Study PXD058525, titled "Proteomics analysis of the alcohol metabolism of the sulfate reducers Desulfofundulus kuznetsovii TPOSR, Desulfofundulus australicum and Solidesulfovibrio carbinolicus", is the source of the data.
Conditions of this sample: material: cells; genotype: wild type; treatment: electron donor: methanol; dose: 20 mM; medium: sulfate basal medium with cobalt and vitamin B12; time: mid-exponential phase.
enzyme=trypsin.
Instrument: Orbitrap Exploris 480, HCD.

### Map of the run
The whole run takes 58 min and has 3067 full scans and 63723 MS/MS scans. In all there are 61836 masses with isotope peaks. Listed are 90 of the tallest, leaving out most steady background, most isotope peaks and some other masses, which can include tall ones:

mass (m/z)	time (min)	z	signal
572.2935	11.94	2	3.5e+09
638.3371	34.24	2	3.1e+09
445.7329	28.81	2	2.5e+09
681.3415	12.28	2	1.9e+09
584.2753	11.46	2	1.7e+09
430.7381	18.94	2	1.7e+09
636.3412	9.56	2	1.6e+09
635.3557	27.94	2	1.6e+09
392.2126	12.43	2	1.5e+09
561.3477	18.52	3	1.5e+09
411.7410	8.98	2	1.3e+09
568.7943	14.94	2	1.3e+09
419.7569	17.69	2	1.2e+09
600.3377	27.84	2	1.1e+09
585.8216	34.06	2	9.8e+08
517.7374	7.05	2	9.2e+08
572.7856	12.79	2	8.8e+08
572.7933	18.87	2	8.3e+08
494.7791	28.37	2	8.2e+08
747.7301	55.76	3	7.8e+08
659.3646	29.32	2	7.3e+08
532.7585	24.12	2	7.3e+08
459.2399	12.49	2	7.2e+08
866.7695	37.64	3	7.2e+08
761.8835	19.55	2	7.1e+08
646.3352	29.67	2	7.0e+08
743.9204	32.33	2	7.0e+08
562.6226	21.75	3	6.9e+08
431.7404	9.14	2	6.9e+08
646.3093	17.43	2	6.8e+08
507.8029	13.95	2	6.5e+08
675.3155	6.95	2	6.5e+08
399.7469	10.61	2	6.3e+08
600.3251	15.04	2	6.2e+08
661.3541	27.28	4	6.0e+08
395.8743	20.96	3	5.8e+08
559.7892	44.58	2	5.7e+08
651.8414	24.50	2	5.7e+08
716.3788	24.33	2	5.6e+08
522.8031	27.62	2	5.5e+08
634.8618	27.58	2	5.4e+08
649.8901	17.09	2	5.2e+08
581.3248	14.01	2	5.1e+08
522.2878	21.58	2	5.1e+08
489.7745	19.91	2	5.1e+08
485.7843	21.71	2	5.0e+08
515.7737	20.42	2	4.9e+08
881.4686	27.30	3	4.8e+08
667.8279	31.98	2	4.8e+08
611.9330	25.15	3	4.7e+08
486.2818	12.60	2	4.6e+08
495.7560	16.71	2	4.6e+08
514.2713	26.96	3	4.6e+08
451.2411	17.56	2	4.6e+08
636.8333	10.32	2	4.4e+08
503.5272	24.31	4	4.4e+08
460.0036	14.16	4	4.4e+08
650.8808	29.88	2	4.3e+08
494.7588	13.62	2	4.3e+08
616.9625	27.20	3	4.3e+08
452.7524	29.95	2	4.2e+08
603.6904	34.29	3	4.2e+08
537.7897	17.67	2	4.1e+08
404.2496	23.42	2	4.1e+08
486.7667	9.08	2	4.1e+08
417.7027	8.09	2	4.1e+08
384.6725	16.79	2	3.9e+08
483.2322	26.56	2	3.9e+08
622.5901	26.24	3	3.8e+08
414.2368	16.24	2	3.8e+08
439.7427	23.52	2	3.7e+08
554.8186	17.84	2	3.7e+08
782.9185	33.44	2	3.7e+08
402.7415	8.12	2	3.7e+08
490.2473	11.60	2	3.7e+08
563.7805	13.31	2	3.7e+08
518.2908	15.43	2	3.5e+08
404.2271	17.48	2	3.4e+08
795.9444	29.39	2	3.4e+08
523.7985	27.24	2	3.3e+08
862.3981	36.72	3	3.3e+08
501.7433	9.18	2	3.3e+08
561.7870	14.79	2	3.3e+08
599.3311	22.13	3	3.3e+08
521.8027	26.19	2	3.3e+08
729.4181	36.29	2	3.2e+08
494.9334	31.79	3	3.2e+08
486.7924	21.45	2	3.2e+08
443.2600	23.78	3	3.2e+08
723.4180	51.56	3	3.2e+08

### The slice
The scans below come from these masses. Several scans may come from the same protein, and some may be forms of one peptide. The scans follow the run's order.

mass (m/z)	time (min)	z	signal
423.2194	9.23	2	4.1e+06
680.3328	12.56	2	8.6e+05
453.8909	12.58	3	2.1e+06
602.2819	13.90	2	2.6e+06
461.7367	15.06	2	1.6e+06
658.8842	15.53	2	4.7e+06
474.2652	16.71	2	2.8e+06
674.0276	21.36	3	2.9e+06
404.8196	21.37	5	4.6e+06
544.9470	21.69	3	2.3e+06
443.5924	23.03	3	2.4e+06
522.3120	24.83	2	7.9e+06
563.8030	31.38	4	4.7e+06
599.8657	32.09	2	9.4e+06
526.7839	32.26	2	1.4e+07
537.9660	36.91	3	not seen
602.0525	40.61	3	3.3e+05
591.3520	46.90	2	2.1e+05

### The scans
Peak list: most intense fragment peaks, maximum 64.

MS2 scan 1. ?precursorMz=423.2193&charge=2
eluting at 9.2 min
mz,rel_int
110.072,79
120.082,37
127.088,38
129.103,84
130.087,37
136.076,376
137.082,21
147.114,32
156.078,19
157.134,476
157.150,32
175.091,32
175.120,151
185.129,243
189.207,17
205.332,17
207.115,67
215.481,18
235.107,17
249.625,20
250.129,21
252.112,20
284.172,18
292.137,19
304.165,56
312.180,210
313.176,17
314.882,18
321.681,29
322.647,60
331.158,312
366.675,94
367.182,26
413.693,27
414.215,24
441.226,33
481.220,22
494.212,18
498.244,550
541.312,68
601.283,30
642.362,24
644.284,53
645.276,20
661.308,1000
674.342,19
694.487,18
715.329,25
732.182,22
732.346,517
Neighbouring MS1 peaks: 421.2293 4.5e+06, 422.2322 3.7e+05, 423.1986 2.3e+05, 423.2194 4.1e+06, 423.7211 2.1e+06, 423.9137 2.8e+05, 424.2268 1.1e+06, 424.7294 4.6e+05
Matches:
#1 LAYGEHR (prob. 99%)
Matched peaks: {"110.07": "imm. H", "136.08": "imm. Y", "137.08": "imm. Y isotope", "157.13": "a_2", "175.12": "y_1", "185.13": "b_2", "207.12": "int(AY-CO)", "235.11": "int(AY)", "249.63": "y_4²⁺", "312.18": "y_2", "322.65": "y_5-NH3²⁺", "331.16": "y_5²⁺", "366.68": "y_6²⁺", "414.22": "precursor-H2O²⁺", "441.23": "y_3", "481.22": "y_4-NH3", "498.24": "y_4", "644.28": "y_5-NH3", "661.31": "y_5", "732.35": "y_6"}

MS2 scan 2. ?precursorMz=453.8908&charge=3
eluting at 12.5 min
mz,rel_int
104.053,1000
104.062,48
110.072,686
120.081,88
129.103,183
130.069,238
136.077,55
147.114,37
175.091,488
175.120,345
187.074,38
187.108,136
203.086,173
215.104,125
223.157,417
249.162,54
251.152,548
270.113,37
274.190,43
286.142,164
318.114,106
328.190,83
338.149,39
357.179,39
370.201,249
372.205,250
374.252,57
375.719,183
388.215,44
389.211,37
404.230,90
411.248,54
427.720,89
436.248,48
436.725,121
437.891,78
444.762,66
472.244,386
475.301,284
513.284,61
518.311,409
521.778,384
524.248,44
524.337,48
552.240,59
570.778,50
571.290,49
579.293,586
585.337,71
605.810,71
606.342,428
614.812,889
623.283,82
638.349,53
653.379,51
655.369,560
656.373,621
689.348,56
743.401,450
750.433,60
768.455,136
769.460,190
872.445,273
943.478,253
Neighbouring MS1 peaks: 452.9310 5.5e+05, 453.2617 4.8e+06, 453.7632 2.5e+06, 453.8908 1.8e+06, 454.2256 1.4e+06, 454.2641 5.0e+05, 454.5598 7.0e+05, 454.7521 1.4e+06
Matches:
#1 MADVAEHMTAKR (prob. 99%)
Matched peaks: {"104.05": "imm. M", "110.07": "imm. H", "175.09": "a_2", "175.12": "y_1", "187.07": "int(AD)", "187.11": "int(DV-CO)", "203.09": "b_2", "215.10": "int(DV)", "286.14": "int(ADV)", "318.11": "b_3", "338.15": "int(AEH)", "357.18": "int(ADVA)", "372.21": "y_6²⁺", "374.25": "y_3", "427.72": "y_7-H2O²⁺", "436.73": "y_7²⁺", "472.24": "y_8²⁺", "475.30": "y_4", "521.78": "y_9²⁺", "570.78": "y_10-NH3²⁺", "579.29": "y_10²⁺", "605.81": "y_11-H2O²⁺", "606.34": "y_5", "614.81": "y_11²⁺", "743.40": "y_6", "872.45": "y_7", "943.48": "y_8"}
Likely co-fragmented peptide: TGPEIHVR (2+), giving y_2 274.19, y_3 411.25, y_4 524.34, y_5 653.38, y_6 750.43

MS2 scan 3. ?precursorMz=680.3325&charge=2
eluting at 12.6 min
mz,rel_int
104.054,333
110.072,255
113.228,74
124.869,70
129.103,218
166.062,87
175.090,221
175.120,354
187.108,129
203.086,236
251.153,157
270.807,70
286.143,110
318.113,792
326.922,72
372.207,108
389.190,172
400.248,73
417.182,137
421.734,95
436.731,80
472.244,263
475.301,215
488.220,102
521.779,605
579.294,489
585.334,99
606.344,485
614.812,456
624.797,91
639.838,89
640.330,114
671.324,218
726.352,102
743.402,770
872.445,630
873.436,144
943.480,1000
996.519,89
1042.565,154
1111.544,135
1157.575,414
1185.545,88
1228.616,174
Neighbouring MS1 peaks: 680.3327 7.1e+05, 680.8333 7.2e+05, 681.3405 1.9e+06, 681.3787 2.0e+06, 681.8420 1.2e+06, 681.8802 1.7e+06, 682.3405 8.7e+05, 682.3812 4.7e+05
Same neutral mass as scan 2, in a different charge state and at about the same time. Recurring here: scan 2's y_6²⁺, y_7, y_7²⁺, y_8, y_8²⁺, y_9²⁺, y_10²⁺ and y_11²⁺.
Matches:
#1 MADVAEHMTAKR (prob. 99%)
Matched peaks: {"104.05": "imm. M", "110.07": "imm. H", "175.09": "a_2", "175.12": "y_1", "203.09": "b_2", "286.14": "int(ADV)", "318.11": "b_3", "372.21": "y_6²⁺", "389.19": "a_4", "417.18": "b_4", "436.73": "y_7²⁺", "472.24": "y_8²⁺", "475.30": "y_4", "488.22": "b_5", "521.78": "y_9²⁺", "579.29": "y_10²⁺", "606.34": "y_5", "614.81": "y_11²⁺", "671.32": "precursor-H2O²⁺", "743.40": "y_6", "872.45": "y_7", "943.48": "y_8", "1157.58": "y_10", "1185.55": "b_11", "1228.62": "y_11"}

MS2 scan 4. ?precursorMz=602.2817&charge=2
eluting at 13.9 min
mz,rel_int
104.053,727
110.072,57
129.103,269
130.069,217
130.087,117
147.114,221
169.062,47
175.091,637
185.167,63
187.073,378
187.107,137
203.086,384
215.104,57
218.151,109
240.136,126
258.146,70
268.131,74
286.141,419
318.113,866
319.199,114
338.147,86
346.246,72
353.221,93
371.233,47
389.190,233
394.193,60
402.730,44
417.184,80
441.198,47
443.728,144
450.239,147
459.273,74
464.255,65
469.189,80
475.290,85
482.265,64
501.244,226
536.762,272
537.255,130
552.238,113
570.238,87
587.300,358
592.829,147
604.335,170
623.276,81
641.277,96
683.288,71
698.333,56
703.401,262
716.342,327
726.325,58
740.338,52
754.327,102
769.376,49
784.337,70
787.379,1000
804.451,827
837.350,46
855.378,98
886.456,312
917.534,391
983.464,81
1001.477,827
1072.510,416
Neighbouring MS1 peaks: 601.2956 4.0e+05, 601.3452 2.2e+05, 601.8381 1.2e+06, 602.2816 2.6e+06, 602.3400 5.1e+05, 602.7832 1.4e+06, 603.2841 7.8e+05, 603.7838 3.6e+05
Against scan 3, the neutral mass is about 156.10 Da lighter. The peaks in common include that scan's b_2, b_3 and b_4. Moved by the same mass: scan 3's y_4 to 319.20 (y_3 here), y_5 to 450.24 (y_4 here), y_6 to 587.30 (y_5 here), y_7 to 716.34 (y_6 here), y_8 to 787.38 (y_7 here).
Matches:
#1 MADVAEHMTAK (prob. 99%)
Matched peaks: {"104.05": "imm. M", "110.07": "imm. H", "129.10": "y_1-H2O", "130.09": "y_1-NH3", "147.11": "y_1", "175.09": "a_2", "187.07": "int(AD)", "187.11": "int(DV-CO)", "203.09": "b_2", "215.10": "int(DV)", "218.15": "y_2", "286.14": "int(ADV)", "318.11": "b_3", "319.20": "y_3", "338.15": "int(AEH)", "389.19": "a_4", "394.19": "y_7²⁺", "417.18": "b_4", "443.73": "y_8²⁺", "450.24": "y_4", "469.19": "int(AEHM)", "501.24": "y_9²⁺", "536.76": "y_10²⁺", "587.30": "y_5", "698.33": "y_6-H2O", "716.34": "y_6", "726.33": "a_7", "754.33": "b_7", "769.38": "y_7-H2O", "787.38": "y_7", "886.46": "y_8", "983.46": "y_9-H2O", "1001.48": "y_9", "1072.51": "y_10"}

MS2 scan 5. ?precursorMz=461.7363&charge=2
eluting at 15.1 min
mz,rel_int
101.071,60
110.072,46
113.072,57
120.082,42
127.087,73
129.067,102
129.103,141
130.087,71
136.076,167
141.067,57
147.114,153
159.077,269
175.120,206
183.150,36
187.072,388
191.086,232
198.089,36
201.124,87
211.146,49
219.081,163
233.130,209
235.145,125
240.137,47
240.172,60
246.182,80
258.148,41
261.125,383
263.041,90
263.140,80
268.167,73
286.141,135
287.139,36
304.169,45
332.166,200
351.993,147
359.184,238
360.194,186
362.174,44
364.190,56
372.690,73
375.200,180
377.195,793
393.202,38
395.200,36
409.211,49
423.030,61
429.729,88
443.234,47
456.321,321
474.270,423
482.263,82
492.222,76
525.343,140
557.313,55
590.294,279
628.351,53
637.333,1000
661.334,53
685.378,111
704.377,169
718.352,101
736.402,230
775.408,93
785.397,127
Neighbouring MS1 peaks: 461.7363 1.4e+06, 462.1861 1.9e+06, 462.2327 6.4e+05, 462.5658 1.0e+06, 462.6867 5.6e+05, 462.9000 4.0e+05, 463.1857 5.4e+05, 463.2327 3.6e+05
Matches:
#1 DAVYVAER (prob. 85%)
Matched peaks: {"136.08": "imm. Y", "159.08": "a_2", "175.12": "y_1", "187.07": "b_2", "258.15": "a_3", "286.14": "b_3", "287.14": "y_2-NH3", "360.19": "y_6-NH3²⁺", "375.20": "y_3", "474.27": "y_4", "637.33": "y_5", "736.40": "y_6"}

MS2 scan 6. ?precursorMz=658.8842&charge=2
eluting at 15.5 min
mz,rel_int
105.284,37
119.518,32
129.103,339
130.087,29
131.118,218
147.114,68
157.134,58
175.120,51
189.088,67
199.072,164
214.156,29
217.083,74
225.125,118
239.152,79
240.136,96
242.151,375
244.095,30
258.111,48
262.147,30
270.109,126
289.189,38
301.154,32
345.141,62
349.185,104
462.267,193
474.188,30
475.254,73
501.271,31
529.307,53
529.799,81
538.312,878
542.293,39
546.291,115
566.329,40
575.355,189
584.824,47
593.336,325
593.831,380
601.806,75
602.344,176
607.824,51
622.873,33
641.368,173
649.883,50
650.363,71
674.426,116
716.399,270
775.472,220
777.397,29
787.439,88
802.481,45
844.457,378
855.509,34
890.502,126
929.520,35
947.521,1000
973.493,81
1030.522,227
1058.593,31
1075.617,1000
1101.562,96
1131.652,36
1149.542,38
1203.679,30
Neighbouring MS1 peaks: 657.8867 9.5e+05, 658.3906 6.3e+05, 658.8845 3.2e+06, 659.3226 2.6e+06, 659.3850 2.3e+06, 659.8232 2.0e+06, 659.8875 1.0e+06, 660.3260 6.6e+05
Matches:
#1 IQKGDTVILSSR (prob. 99%)
Matched peaks: {"175.12": "y_1", "214.16": "a_2", "225.13": "b_2-NH3", "242.15": "b_2", "301.15": "int(KGD)", "349.19": "y_3", "462.27": "y_4", "529.31": "y_10-H2O²⁺", "529.80": "y_10-NH3²⁺", "538.31": "y_10²⁺", "542.29": "b_5", "575.36": "y_5", "593.34": "y_11-H2O²⁺", "593.83": "y_11-NH3²⁺", "602.34": "y_11²⁺", "649.88": "precursor-H2O²⁺", "650.36": "precursor-NH3²⁺", "674.43": "y_6", "775.47": "y_7", "890.50": "y_8", "929.52": "y_9-H2O", "947.52": "y_9", "1058.59": "y_10-NH3", "1075.62": "y_10", "1203.68": "y_11"}
Likely co-fragmented peptide: DTAGEGAGLAGEAAK (2+), giving y_1 147.11, b_2 217.08, y_3 289.19, b_4 345.14, b_5 474.19, y_5 475.25, y_6 546.29, y_8 716.40, y_9 787.44, y_10 844.46, y_12 1030.52, y_13 1101.56

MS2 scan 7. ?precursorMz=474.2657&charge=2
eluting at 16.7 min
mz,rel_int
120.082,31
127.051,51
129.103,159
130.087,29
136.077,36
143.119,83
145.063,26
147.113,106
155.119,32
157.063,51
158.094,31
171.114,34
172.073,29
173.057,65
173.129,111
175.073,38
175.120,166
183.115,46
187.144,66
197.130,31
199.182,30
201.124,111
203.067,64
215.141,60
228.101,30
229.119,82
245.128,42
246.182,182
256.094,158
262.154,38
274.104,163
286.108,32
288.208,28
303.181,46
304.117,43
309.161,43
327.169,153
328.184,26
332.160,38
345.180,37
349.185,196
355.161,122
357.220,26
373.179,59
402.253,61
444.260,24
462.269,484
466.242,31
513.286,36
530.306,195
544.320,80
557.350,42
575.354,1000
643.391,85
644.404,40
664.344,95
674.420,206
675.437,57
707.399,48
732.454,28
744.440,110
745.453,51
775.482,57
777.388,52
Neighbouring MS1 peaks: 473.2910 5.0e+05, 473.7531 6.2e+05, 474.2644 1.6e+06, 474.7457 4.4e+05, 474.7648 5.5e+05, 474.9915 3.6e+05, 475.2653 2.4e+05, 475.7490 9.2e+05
Relative to scan 6, the neutral mass is about 369.24 Da lighter. Recurring here: that scan's y_1, y_3, y_4, y_5, y_6 and y_7. Moved by the same mass: that scan's b_5 to 173.06 (b_2 here).
Matches:
#1 GDTVILSSR (prob. 99%)
Matched peaks: {"145.06": "a_2", "157.06": "int(SS-H2O)", "158.09": "y_1-NH3", "173.06": "b_2", "173.13": "int(TV-CO)", "175.07": "int(SS)", "175.12": "y_1", "183.12": "int(TV-H2O)", "201.12": "int(TV)", "245.13": "y_2-NH3", "256.09": "b_3-H2O", "262.15": "y_2", "274.10": "b_3", "332.16": "y_3-NH3", "345.18": "a_4", "349.19": "y_3", "355.16": "b_4-H2O", "373.18": "b_4", "444.26": "y_4-H2O", "462.27": "y_4", "557.35": "y_5-H2O", "575.35": "y_5", "674.42": "y_6", "775.48": "y_7"}
Likely co-fragmented peptide: SDTLQNLR (2+), giving b_2 203.07, b_3 304.12, y_4 530.31, y_5 643.39, y_6 744.44

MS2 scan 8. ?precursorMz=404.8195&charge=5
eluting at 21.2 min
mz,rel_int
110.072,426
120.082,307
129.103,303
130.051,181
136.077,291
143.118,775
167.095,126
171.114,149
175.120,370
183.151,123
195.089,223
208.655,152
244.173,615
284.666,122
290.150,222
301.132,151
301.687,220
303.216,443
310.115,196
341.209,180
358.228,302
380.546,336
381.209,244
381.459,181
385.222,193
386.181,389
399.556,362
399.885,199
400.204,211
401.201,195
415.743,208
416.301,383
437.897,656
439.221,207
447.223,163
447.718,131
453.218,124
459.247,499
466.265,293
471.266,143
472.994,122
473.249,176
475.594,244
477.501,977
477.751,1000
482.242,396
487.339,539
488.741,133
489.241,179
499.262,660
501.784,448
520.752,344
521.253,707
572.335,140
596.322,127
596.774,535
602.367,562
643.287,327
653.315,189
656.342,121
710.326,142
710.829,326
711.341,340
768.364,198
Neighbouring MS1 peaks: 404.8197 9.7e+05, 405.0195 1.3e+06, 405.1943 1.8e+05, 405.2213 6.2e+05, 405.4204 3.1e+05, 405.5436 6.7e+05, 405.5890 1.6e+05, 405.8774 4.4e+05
Matches:
#1 IDRNPLDGHATDLDAIKR (prob. 99%)
Matched peaks: {"110.07": "imm. H", "167.10": "int(GH-CO)", "175.12": "y_1", "195.09": "int(GH)", "208.66": "y_3²⁺", "244.17": "y_4²⁺", "290.15": "b_5-NH3²⁺", "301.69": "y_5²⁺", "303.22": "y_2", "310.12": "int(DGH)", "358.23": "y_6²⁺", "380.55": "y_10³⁺", "385.22": "b_3", "386.18": "int(DRN)", "399.56": "y_11³⁺", "415.74": "y_7²⁺", "416.30": "y_3", "437.90": "y_12³⁺", "466.27": "y_8²⁺", "475.59": "y_13³⁺", "482.24": "b_4-NH3", "487.34": "y_4", "499.26": "b_4", "501.78": "y_9²⁺", "596.32": "b_5", "602.37": "y_5", "653.32": "b_12²⁺", "656.34": "y_12²⁺"}

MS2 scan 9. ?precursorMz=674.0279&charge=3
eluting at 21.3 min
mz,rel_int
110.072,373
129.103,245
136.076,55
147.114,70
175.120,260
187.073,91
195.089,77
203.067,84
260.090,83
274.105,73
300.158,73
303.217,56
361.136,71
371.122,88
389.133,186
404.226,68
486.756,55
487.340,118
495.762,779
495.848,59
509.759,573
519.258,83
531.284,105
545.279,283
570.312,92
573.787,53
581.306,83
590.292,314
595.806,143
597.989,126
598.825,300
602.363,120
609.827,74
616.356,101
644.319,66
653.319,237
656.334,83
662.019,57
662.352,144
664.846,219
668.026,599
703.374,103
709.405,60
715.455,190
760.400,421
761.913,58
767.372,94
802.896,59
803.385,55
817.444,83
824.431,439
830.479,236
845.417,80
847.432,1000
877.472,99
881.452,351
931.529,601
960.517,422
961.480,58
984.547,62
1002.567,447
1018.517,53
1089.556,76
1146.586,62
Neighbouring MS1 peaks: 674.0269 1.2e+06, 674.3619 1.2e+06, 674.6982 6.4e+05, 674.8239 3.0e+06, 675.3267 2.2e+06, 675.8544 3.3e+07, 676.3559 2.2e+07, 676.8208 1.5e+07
The same neutral mass as scan 8, at another charge and at about the same time. Shared peaks include scan 8's b_12²⁺, y_1, y_2, y_4, y_5 and y_12²⁺.
Matches:
#1 IDRNPLDGHATDLDAIKR (prob. 99%)
Matched peaks: {"110.07": "imm. H", "175.12": "y_1", "187.07": "int(DA)", "195.09": "int(GH)", "300.16": "int(LDA)", "303.22": "y_2", "487.34": "y_4", "509.76": "b_9²⁺", "545.28": "b_10²⁺", "570.31": "y_10²⁺", "595.81": "b_11²⁺", "597.99": "y_16³⁺", "598.83": "y_11²⁺", "602.36": "y_5", "644.32": "b_12-H2O²⁺", "653.32": "b_12²⁺", "656.33": "y_12²⁺", "668.03": "precursor-H2O³⁺", "709.41": "b_6", "715.46": "y_6", "767.37": "b_14²⁺", "802.90": "b_15²⁺", "824.43": "b_7", "830.48": "y_7", "881.45": "b_8", "931.53": "y_8", "984.55": "y_9-H2O", "1002.57": "y_9", "1018.52": "b_9", "1089.56": "b_10"}
Likely co-fragmented peptide: SDGELSGLADQTR (2+), giving b_2 203.07, b_3 260.09, b_4 389.13, y_3 404.23, y_4 519.26, y_5 590.29, y_6 703.37, y_7 760.40, y_8 847.43, y_9 960.52, y_11 1146.59

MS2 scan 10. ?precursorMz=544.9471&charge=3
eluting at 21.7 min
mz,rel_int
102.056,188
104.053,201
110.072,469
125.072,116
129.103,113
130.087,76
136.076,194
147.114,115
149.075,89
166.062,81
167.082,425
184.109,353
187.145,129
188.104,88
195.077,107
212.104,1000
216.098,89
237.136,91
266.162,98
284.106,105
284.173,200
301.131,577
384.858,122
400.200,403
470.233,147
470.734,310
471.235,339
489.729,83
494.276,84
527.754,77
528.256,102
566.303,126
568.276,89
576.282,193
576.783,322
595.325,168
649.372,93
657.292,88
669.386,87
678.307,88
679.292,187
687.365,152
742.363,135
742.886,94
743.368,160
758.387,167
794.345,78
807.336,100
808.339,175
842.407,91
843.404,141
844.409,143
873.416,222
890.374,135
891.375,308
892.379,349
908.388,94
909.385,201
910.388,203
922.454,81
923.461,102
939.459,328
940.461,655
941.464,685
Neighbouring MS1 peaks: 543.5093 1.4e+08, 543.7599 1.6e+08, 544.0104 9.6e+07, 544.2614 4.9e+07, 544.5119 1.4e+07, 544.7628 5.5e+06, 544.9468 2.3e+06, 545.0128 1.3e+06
Matches:
#1 MQEIYDLAHATGRK (prob. 90%)
Matched peaks: {"102.06": "imm. E", "104.05": "imm. M", "110.07": "imm. H", "129.10": "y_1-H2O", "130.09": "y_1-NH3", "136.08": "imm. Y", "147.11": "y_1", "566.30": "y_10²⁺", "657.29": "b_12-NH3²⁺", "669.39": "y_6", "687.37": "y_12²⁺", "742.89": "y_13-NH3²⁺"}

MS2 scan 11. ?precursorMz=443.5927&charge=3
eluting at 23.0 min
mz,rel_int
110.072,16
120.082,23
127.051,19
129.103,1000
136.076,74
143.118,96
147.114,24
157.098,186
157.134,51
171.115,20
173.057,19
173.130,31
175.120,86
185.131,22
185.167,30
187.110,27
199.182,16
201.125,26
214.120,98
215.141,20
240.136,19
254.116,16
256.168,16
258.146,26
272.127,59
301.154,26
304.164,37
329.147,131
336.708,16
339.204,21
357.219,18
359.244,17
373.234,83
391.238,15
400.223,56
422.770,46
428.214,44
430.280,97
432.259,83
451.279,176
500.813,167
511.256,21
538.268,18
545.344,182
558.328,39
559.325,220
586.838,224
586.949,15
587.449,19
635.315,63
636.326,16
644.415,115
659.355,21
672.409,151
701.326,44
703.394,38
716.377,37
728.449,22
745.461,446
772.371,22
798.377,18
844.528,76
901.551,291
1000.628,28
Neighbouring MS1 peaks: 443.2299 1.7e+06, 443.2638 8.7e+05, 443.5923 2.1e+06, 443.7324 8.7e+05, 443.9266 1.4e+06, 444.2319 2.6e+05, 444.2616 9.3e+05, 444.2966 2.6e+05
Matches:
#1 GVGDVGVTVLKER (prob. 99%)
Matched peaks: {"129.10": "a_2", "157.10": "b_2", "173.06": "int(GD)", "173.13": "int(VT-CO)", "175.12": "y_1", "201.13": "int(VT)", "214.12": "b_3", "240.14": "int(KE-H2O)", "256.17": "int(VGV)", "258.15": "int(KE)", "272.13": "int(VGD)", "301.15": "a_4", "304.16": "y_2", "329.15": "b_4", "373.23": "y_6²⁺", "400.22": "a_5", "422.77": "y_7²⁺", "428.21": "b_5", "432.26": "y_3", "451.28": "y_8²⁺", "500.81": "y_9²⁺", "545.34": "y_4", "558.33": "y_10²⁺", "586.84": "y_11²⁺", "644.42": "y_5", "745.46": "y_6", "844.53": "y_7", "901.55": "y_8", "1000.63": "y_9"}

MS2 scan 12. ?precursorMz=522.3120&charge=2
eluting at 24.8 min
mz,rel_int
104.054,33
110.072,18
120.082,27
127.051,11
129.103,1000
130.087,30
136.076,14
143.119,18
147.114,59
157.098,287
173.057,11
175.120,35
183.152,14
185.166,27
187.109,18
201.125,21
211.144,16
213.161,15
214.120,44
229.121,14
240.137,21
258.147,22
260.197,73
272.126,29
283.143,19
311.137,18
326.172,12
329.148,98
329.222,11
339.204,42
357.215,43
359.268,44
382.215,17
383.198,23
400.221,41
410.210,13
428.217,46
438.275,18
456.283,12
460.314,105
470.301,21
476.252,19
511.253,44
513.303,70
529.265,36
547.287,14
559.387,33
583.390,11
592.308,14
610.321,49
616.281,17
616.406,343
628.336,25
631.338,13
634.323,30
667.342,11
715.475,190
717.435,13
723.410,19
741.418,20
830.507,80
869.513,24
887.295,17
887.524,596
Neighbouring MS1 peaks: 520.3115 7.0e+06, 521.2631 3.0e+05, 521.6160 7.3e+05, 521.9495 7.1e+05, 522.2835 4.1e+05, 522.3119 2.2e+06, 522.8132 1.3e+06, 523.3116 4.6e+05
Against scan 11, this peptide measures about 285.15 Da lighter. Recurring here: that scan's b_2, b_3, b_4 and b_5. Shifted by that mass: that scan's y_3 to 147.11 (y_1 here), y_4 to 260.20 (y_2 here), y_5 to 359.27 (y_3 here), y_6 to 460.31 (y_4 here), y_7 to 559.39 (y_5 here).
Matches:
#1 GVGDVGVTVLK (prob. 99%)
Matched peaks: {"129.10": "a_2", "130.09": "y_1-NH3", "147.11": "y_1", "157.10": "b_2", "173.06": "int(GD)", "185.17": "int(VL-CO)", "201.13": "int(VT)", "213.16": "int(VL)", "214.12": "b_3", "240.14": "int(GVT-H2O)", "258.15": "int(GVT)", "260.20": "y_2", "272.13": "int(VGD)", "311.14": "b_4-H2O", "329.15": "b_4", "359.27": "y_3", "400.22": "a_5", "410.21": "b_5-H2O", "428.22": "b_5", "460.31": "y_4", "513.30": "precursor-H2O²⁺", "559.39": "y_5", "616.41": "y_6", "667.34": "b_8-H2O", "715.48": "y_7", "830.51": "y_8", "869.51": "y_9-H2O", "887.52": "y_9"}
Likely co-fragmented peptide: KIDIIASGMSATAER (3+), giving y_1 175.12, b_3 357.22, b_4 470.30, y_4 476.25, y_5 547.29, y_6 634.32

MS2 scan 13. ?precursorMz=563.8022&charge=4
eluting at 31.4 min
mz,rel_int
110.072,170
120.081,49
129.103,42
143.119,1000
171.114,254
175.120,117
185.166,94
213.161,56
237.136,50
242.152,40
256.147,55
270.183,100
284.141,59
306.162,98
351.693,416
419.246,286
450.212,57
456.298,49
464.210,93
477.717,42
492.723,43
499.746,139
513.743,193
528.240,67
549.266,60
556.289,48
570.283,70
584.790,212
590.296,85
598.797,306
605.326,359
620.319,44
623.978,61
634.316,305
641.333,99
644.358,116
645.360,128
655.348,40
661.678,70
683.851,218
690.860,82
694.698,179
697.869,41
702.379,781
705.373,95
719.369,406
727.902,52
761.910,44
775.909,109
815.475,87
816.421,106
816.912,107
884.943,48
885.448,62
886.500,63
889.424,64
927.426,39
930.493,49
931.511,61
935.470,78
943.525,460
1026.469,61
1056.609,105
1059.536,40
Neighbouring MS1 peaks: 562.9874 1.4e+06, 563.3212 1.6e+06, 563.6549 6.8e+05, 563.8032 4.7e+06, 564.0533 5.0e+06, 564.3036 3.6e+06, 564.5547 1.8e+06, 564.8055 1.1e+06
Matches:
#1 GIVLTHGHEDHIGALPWLMR (prob. 99%)
Matched peaks: {"110.07": "imm. H", "143.12": "a_2", "171.11": "b_2", "175.12": "y_1", "185.17": "int(IV-CO)", "213.16": "int(IV)", "242.15": "int(IGA)", "256.15": "int(PW-CO)", "270.18": "b_3", "284.14": "int(PW)", "306.16": "y_2", "351.69": "y_5²⁺", "419.25": "y_3", "590.30": "y_15³⁺", "598.80": "b_11²⁺", "605.33": "y_4", "623.98": "y_16³⁺", "655.35": "b_12²⁺", "661.68": "y_17³⁺", "683.85": "b_13²⁺", "694.70": "y_18³⁺", "702.38": "y_5", "719.37": "b_14²⁺", "775.91": "b_15²⁺", "815.48": "y_6", "816.42": "y_14²⁺", "884.94": "y_15²⁺", "885.45": "y_15²⁺ isotope", "886.50": "y_7", "935.47": "y_16²⁺", "943.53": "y_8", "1056.61": "y_9", "1059.54": "b_10"}

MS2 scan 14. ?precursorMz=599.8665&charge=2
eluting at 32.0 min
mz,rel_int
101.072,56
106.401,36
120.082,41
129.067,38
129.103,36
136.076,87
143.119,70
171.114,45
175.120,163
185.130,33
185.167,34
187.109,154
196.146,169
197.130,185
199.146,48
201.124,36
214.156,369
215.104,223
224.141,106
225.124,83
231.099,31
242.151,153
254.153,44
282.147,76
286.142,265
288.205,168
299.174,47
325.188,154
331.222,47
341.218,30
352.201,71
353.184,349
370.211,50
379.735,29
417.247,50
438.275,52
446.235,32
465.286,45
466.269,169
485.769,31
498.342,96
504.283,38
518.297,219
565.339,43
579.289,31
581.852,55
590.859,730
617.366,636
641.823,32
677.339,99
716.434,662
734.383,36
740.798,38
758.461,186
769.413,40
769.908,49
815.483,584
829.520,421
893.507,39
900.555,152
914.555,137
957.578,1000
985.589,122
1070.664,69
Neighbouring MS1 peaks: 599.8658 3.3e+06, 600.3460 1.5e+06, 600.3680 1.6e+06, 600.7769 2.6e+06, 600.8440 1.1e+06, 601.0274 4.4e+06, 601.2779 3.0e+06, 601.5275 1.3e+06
Matches:
#1 QLGALVVTELR (prob. 99%)
Matched peaks: {"101.07": "a_1", "129.07": "int(GA)", "143.12": "int(LG-CO)", "171.11": "int(LG)", "175.12": "y_1", "185.13": "int(AL)", "199.15": "int(VV)", "201.12": "int(VT)", "214.16": "a_2", "224.14": "b_2-H2O", "225.12": "b_2-NH3", "231.10": "int(TE)", "242.15": "b_2", "282.15": "b_3-NH3", "288.21": "y_2", "299.17": "b_3", "341.22": "int(GALV)", "352.20": "b_4-H2O", "353.18": "b_4-NH3", "370.21": "b_4", "417.25": "y_3", "465.29": "b_5-H2O", "466.27": "b_5-NH3", "518.30": "y_4", "565.34": "b_6-NH3", "590.86": "precursor-H2O²⁺", "617.37": "y_5", "716.43": "y_6", "829.52": "y_7", "893.51": "b_9-H2O", "900.56": "y_8", "957.58": "y_9", "1070.66": "y_10"}
Likely co-fragmented peptide: DVAVGPYPLIR (2+), giving b_2 215.10, b_3 286.14, y_4 498.34, y_6 758.46, y_7 815.48, y_8 914.56, y_9 985.59

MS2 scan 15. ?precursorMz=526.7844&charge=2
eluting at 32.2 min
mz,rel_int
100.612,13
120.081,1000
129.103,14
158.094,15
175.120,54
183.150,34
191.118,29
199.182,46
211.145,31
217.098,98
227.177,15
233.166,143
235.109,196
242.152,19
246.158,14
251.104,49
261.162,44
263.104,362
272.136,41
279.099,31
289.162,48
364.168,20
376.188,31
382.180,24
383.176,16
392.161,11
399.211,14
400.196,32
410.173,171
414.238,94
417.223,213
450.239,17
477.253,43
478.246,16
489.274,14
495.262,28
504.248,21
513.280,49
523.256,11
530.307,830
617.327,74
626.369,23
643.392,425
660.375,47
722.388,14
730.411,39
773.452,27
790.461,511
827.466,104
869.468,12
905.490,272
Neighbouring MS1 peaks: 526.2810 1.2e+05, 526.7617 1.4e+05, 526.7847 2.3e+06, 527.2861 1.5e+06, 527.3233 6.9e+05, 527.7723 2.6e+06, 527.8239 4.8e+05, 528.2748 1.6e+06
Matches:
#1 FDFILQNR (prob. 99%)
Matched peaks: {"120.08": "imm. F", "158.09": "y_1-NH3", "175.12": "y_1", "199.18": "int(IL-CO)", "227.18": "int(IL)", "233.17": "int(FI-CO)", "235.11": "a_2", "242.15": "int(LQ)", "261.16": "int(FI)", "263.10": "b_2", "272.14": "y_2-NH3", "289.16": "y_2", "376.19": "int(DFI)", "382.18": "a_3", "392.16": "b_3-H2O", "399.21": "y_3-H2O", "400.20": "y_3-NH3", "410.17": "b_3", "417.22": "y_3", "489.27": "int(DFIL)", "495.26": "a_4", "513.28": "y_4-NH3", "523.26": "b_4", "530.31": "y_4", "626.37": "y_5-NH3", "643.39": "y_5", "790.46": "y_6", "905.49": "y_7"}

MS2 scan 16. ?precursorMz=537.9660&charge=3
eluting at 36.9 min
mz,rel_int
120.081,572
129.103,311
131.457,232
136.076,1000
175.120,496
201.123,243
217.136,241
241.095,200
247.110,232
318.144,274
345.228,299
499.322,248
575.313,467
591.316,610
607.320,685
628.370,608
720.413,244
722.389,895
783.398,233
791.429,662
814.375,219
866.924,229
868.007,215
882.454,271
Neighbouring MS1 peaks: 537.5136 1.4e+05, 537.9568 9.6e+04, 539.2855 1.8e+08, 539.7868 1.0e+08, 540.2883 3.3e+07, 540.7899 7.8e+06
Matches: not identified

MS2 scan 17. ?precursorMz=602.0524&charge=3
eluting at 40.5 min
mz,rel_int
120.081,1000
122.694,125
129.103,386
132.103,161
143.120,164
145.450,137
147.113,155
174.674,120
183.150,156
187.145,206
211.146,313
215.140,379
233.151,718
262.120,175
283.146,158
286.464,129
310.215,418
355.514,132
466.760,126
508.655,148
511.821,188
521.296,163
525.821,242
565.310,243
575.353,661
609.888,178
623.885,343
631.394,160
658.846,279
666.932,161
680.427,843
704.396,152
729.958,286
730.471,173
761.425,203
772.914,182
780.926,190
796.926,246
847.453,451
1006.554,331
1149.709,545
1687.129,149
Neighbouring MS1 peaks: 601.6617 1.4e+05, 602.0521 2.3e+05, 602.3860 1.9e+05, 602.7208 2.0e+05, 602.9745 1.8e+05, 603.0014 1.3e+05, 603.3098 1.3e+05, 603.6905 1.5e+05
Matches:
#1 KILERDPVVVPLVITL (prob. 90%)
Matched peaks: {"132.10": "y_1", "215.14": "y_2-H2O", "233.15": "y_2", "310.22": "int(VPL)", "525.82": "b_9²⁺", "575.35": "b_10²⁺", "623.89": "b_11²⁺", "680.43": "b_12²⁺", "729.96": "b_13²⁺", "1149.71": "b_10"}

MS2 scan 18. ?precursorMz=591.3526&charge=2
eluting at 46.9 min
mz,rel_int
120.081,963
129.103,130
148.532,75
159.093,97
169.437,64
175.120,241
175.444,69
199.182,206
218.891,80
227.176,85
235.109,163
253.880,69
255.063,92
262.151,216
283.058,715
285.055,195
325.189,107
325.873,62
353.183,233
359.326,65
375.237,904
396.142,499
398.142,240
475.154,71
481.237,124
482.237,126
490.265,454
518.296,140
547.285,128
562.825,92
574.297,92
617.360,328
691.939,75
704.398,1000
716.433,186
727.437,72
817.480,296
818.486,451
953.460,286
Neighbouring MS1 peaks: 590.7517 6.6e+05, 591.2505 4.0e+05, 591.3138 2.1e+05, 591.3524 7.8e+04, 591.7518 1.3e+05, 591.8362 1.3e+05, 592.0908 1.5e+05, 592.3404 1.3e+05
Relative to scan 14, the neutral mass is about 17.03 Da lighter. Shared peaks include scan 14's y_1, y_4, y_5 and y_6. Shifted by that mass: that scan's b_4 to 353.18.
Matches:
#1 (-17.03)-QLGALVVTELR (prob. 90%)
Matched peaks: {"175.12": "y_1", "325.19": "a_4", "353.18": "b_4", "518.30": "y_4", "617.36": "y_5", "716.43": "y_6"}

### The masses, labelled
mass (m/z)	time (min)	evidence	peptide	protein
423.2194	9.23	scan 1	LAYGEHR	rnj
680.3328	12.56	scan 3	MADVAEHMTAKR	Uncharacterized protein (A0A4P6HMP6)
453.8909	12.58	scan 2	MADVAEHMTAKR	Uncharacterized protein (A0A4P6HMP6)
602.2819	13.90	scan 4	MADVAEHMTAK	Uncharacterized protein (A0A4P6HMP6)
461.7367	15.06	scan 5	DAVYVAER	Uncharacterized protein (A0A4P6HMP6)
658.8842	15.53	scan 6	IQKGDTVILSSR	rnj
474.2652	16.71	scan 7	GDTVILSSR	rnj
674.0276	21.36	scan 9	IDRNPLDGHATDLDAIKR	rnj
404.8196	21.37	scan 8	IDRNPLDGHATDLDAIKR	rnj
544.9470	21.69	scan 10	MQEIYDLAHATGRK	rnj
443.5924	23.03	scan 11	GVGDVGVTVLKER	rnj
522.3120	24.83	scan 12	GVGDVGVTVLK	rnj
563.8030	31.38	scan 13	GIVLTHGHEDHIGALPWLMR	rnj
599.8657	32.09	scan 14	QLGALVVTELR	Uncharacterized protein (A0A4P6HMP6)
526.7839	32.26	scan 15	FDFILQNR	rnj
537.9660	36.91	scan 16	no label	-
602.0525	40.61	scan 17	KILERDPVVVPLVITL	rnj
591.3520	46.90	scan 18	(-17.03)-QLGALVVTELR	Uncharacterized protein (A0A4P6HMP6)

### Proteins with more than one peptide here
- Scans 1, 6, 7, 8, 9, 10, 11, 12, 13, 15 and 17: 10 peptides of Ribonuclease J (rnj, A0A4P6HYH5, Solidesulfovibrio carbinolicus). These scans cover residues 55-62, 67-86, 165-182, 237-250, 310-316, 320-331, 445-457 and 536-551 of its 551 residues.
- Scans 2, 3, 4, 5, 14 and 18: 4 peptides of Uncharacterized protein (C3Y92_14270, A0A4P6HMP6, Solidesulfovibrio carbinolicus). These scans cover residues 80-99 and 132-142 of its 151 residues.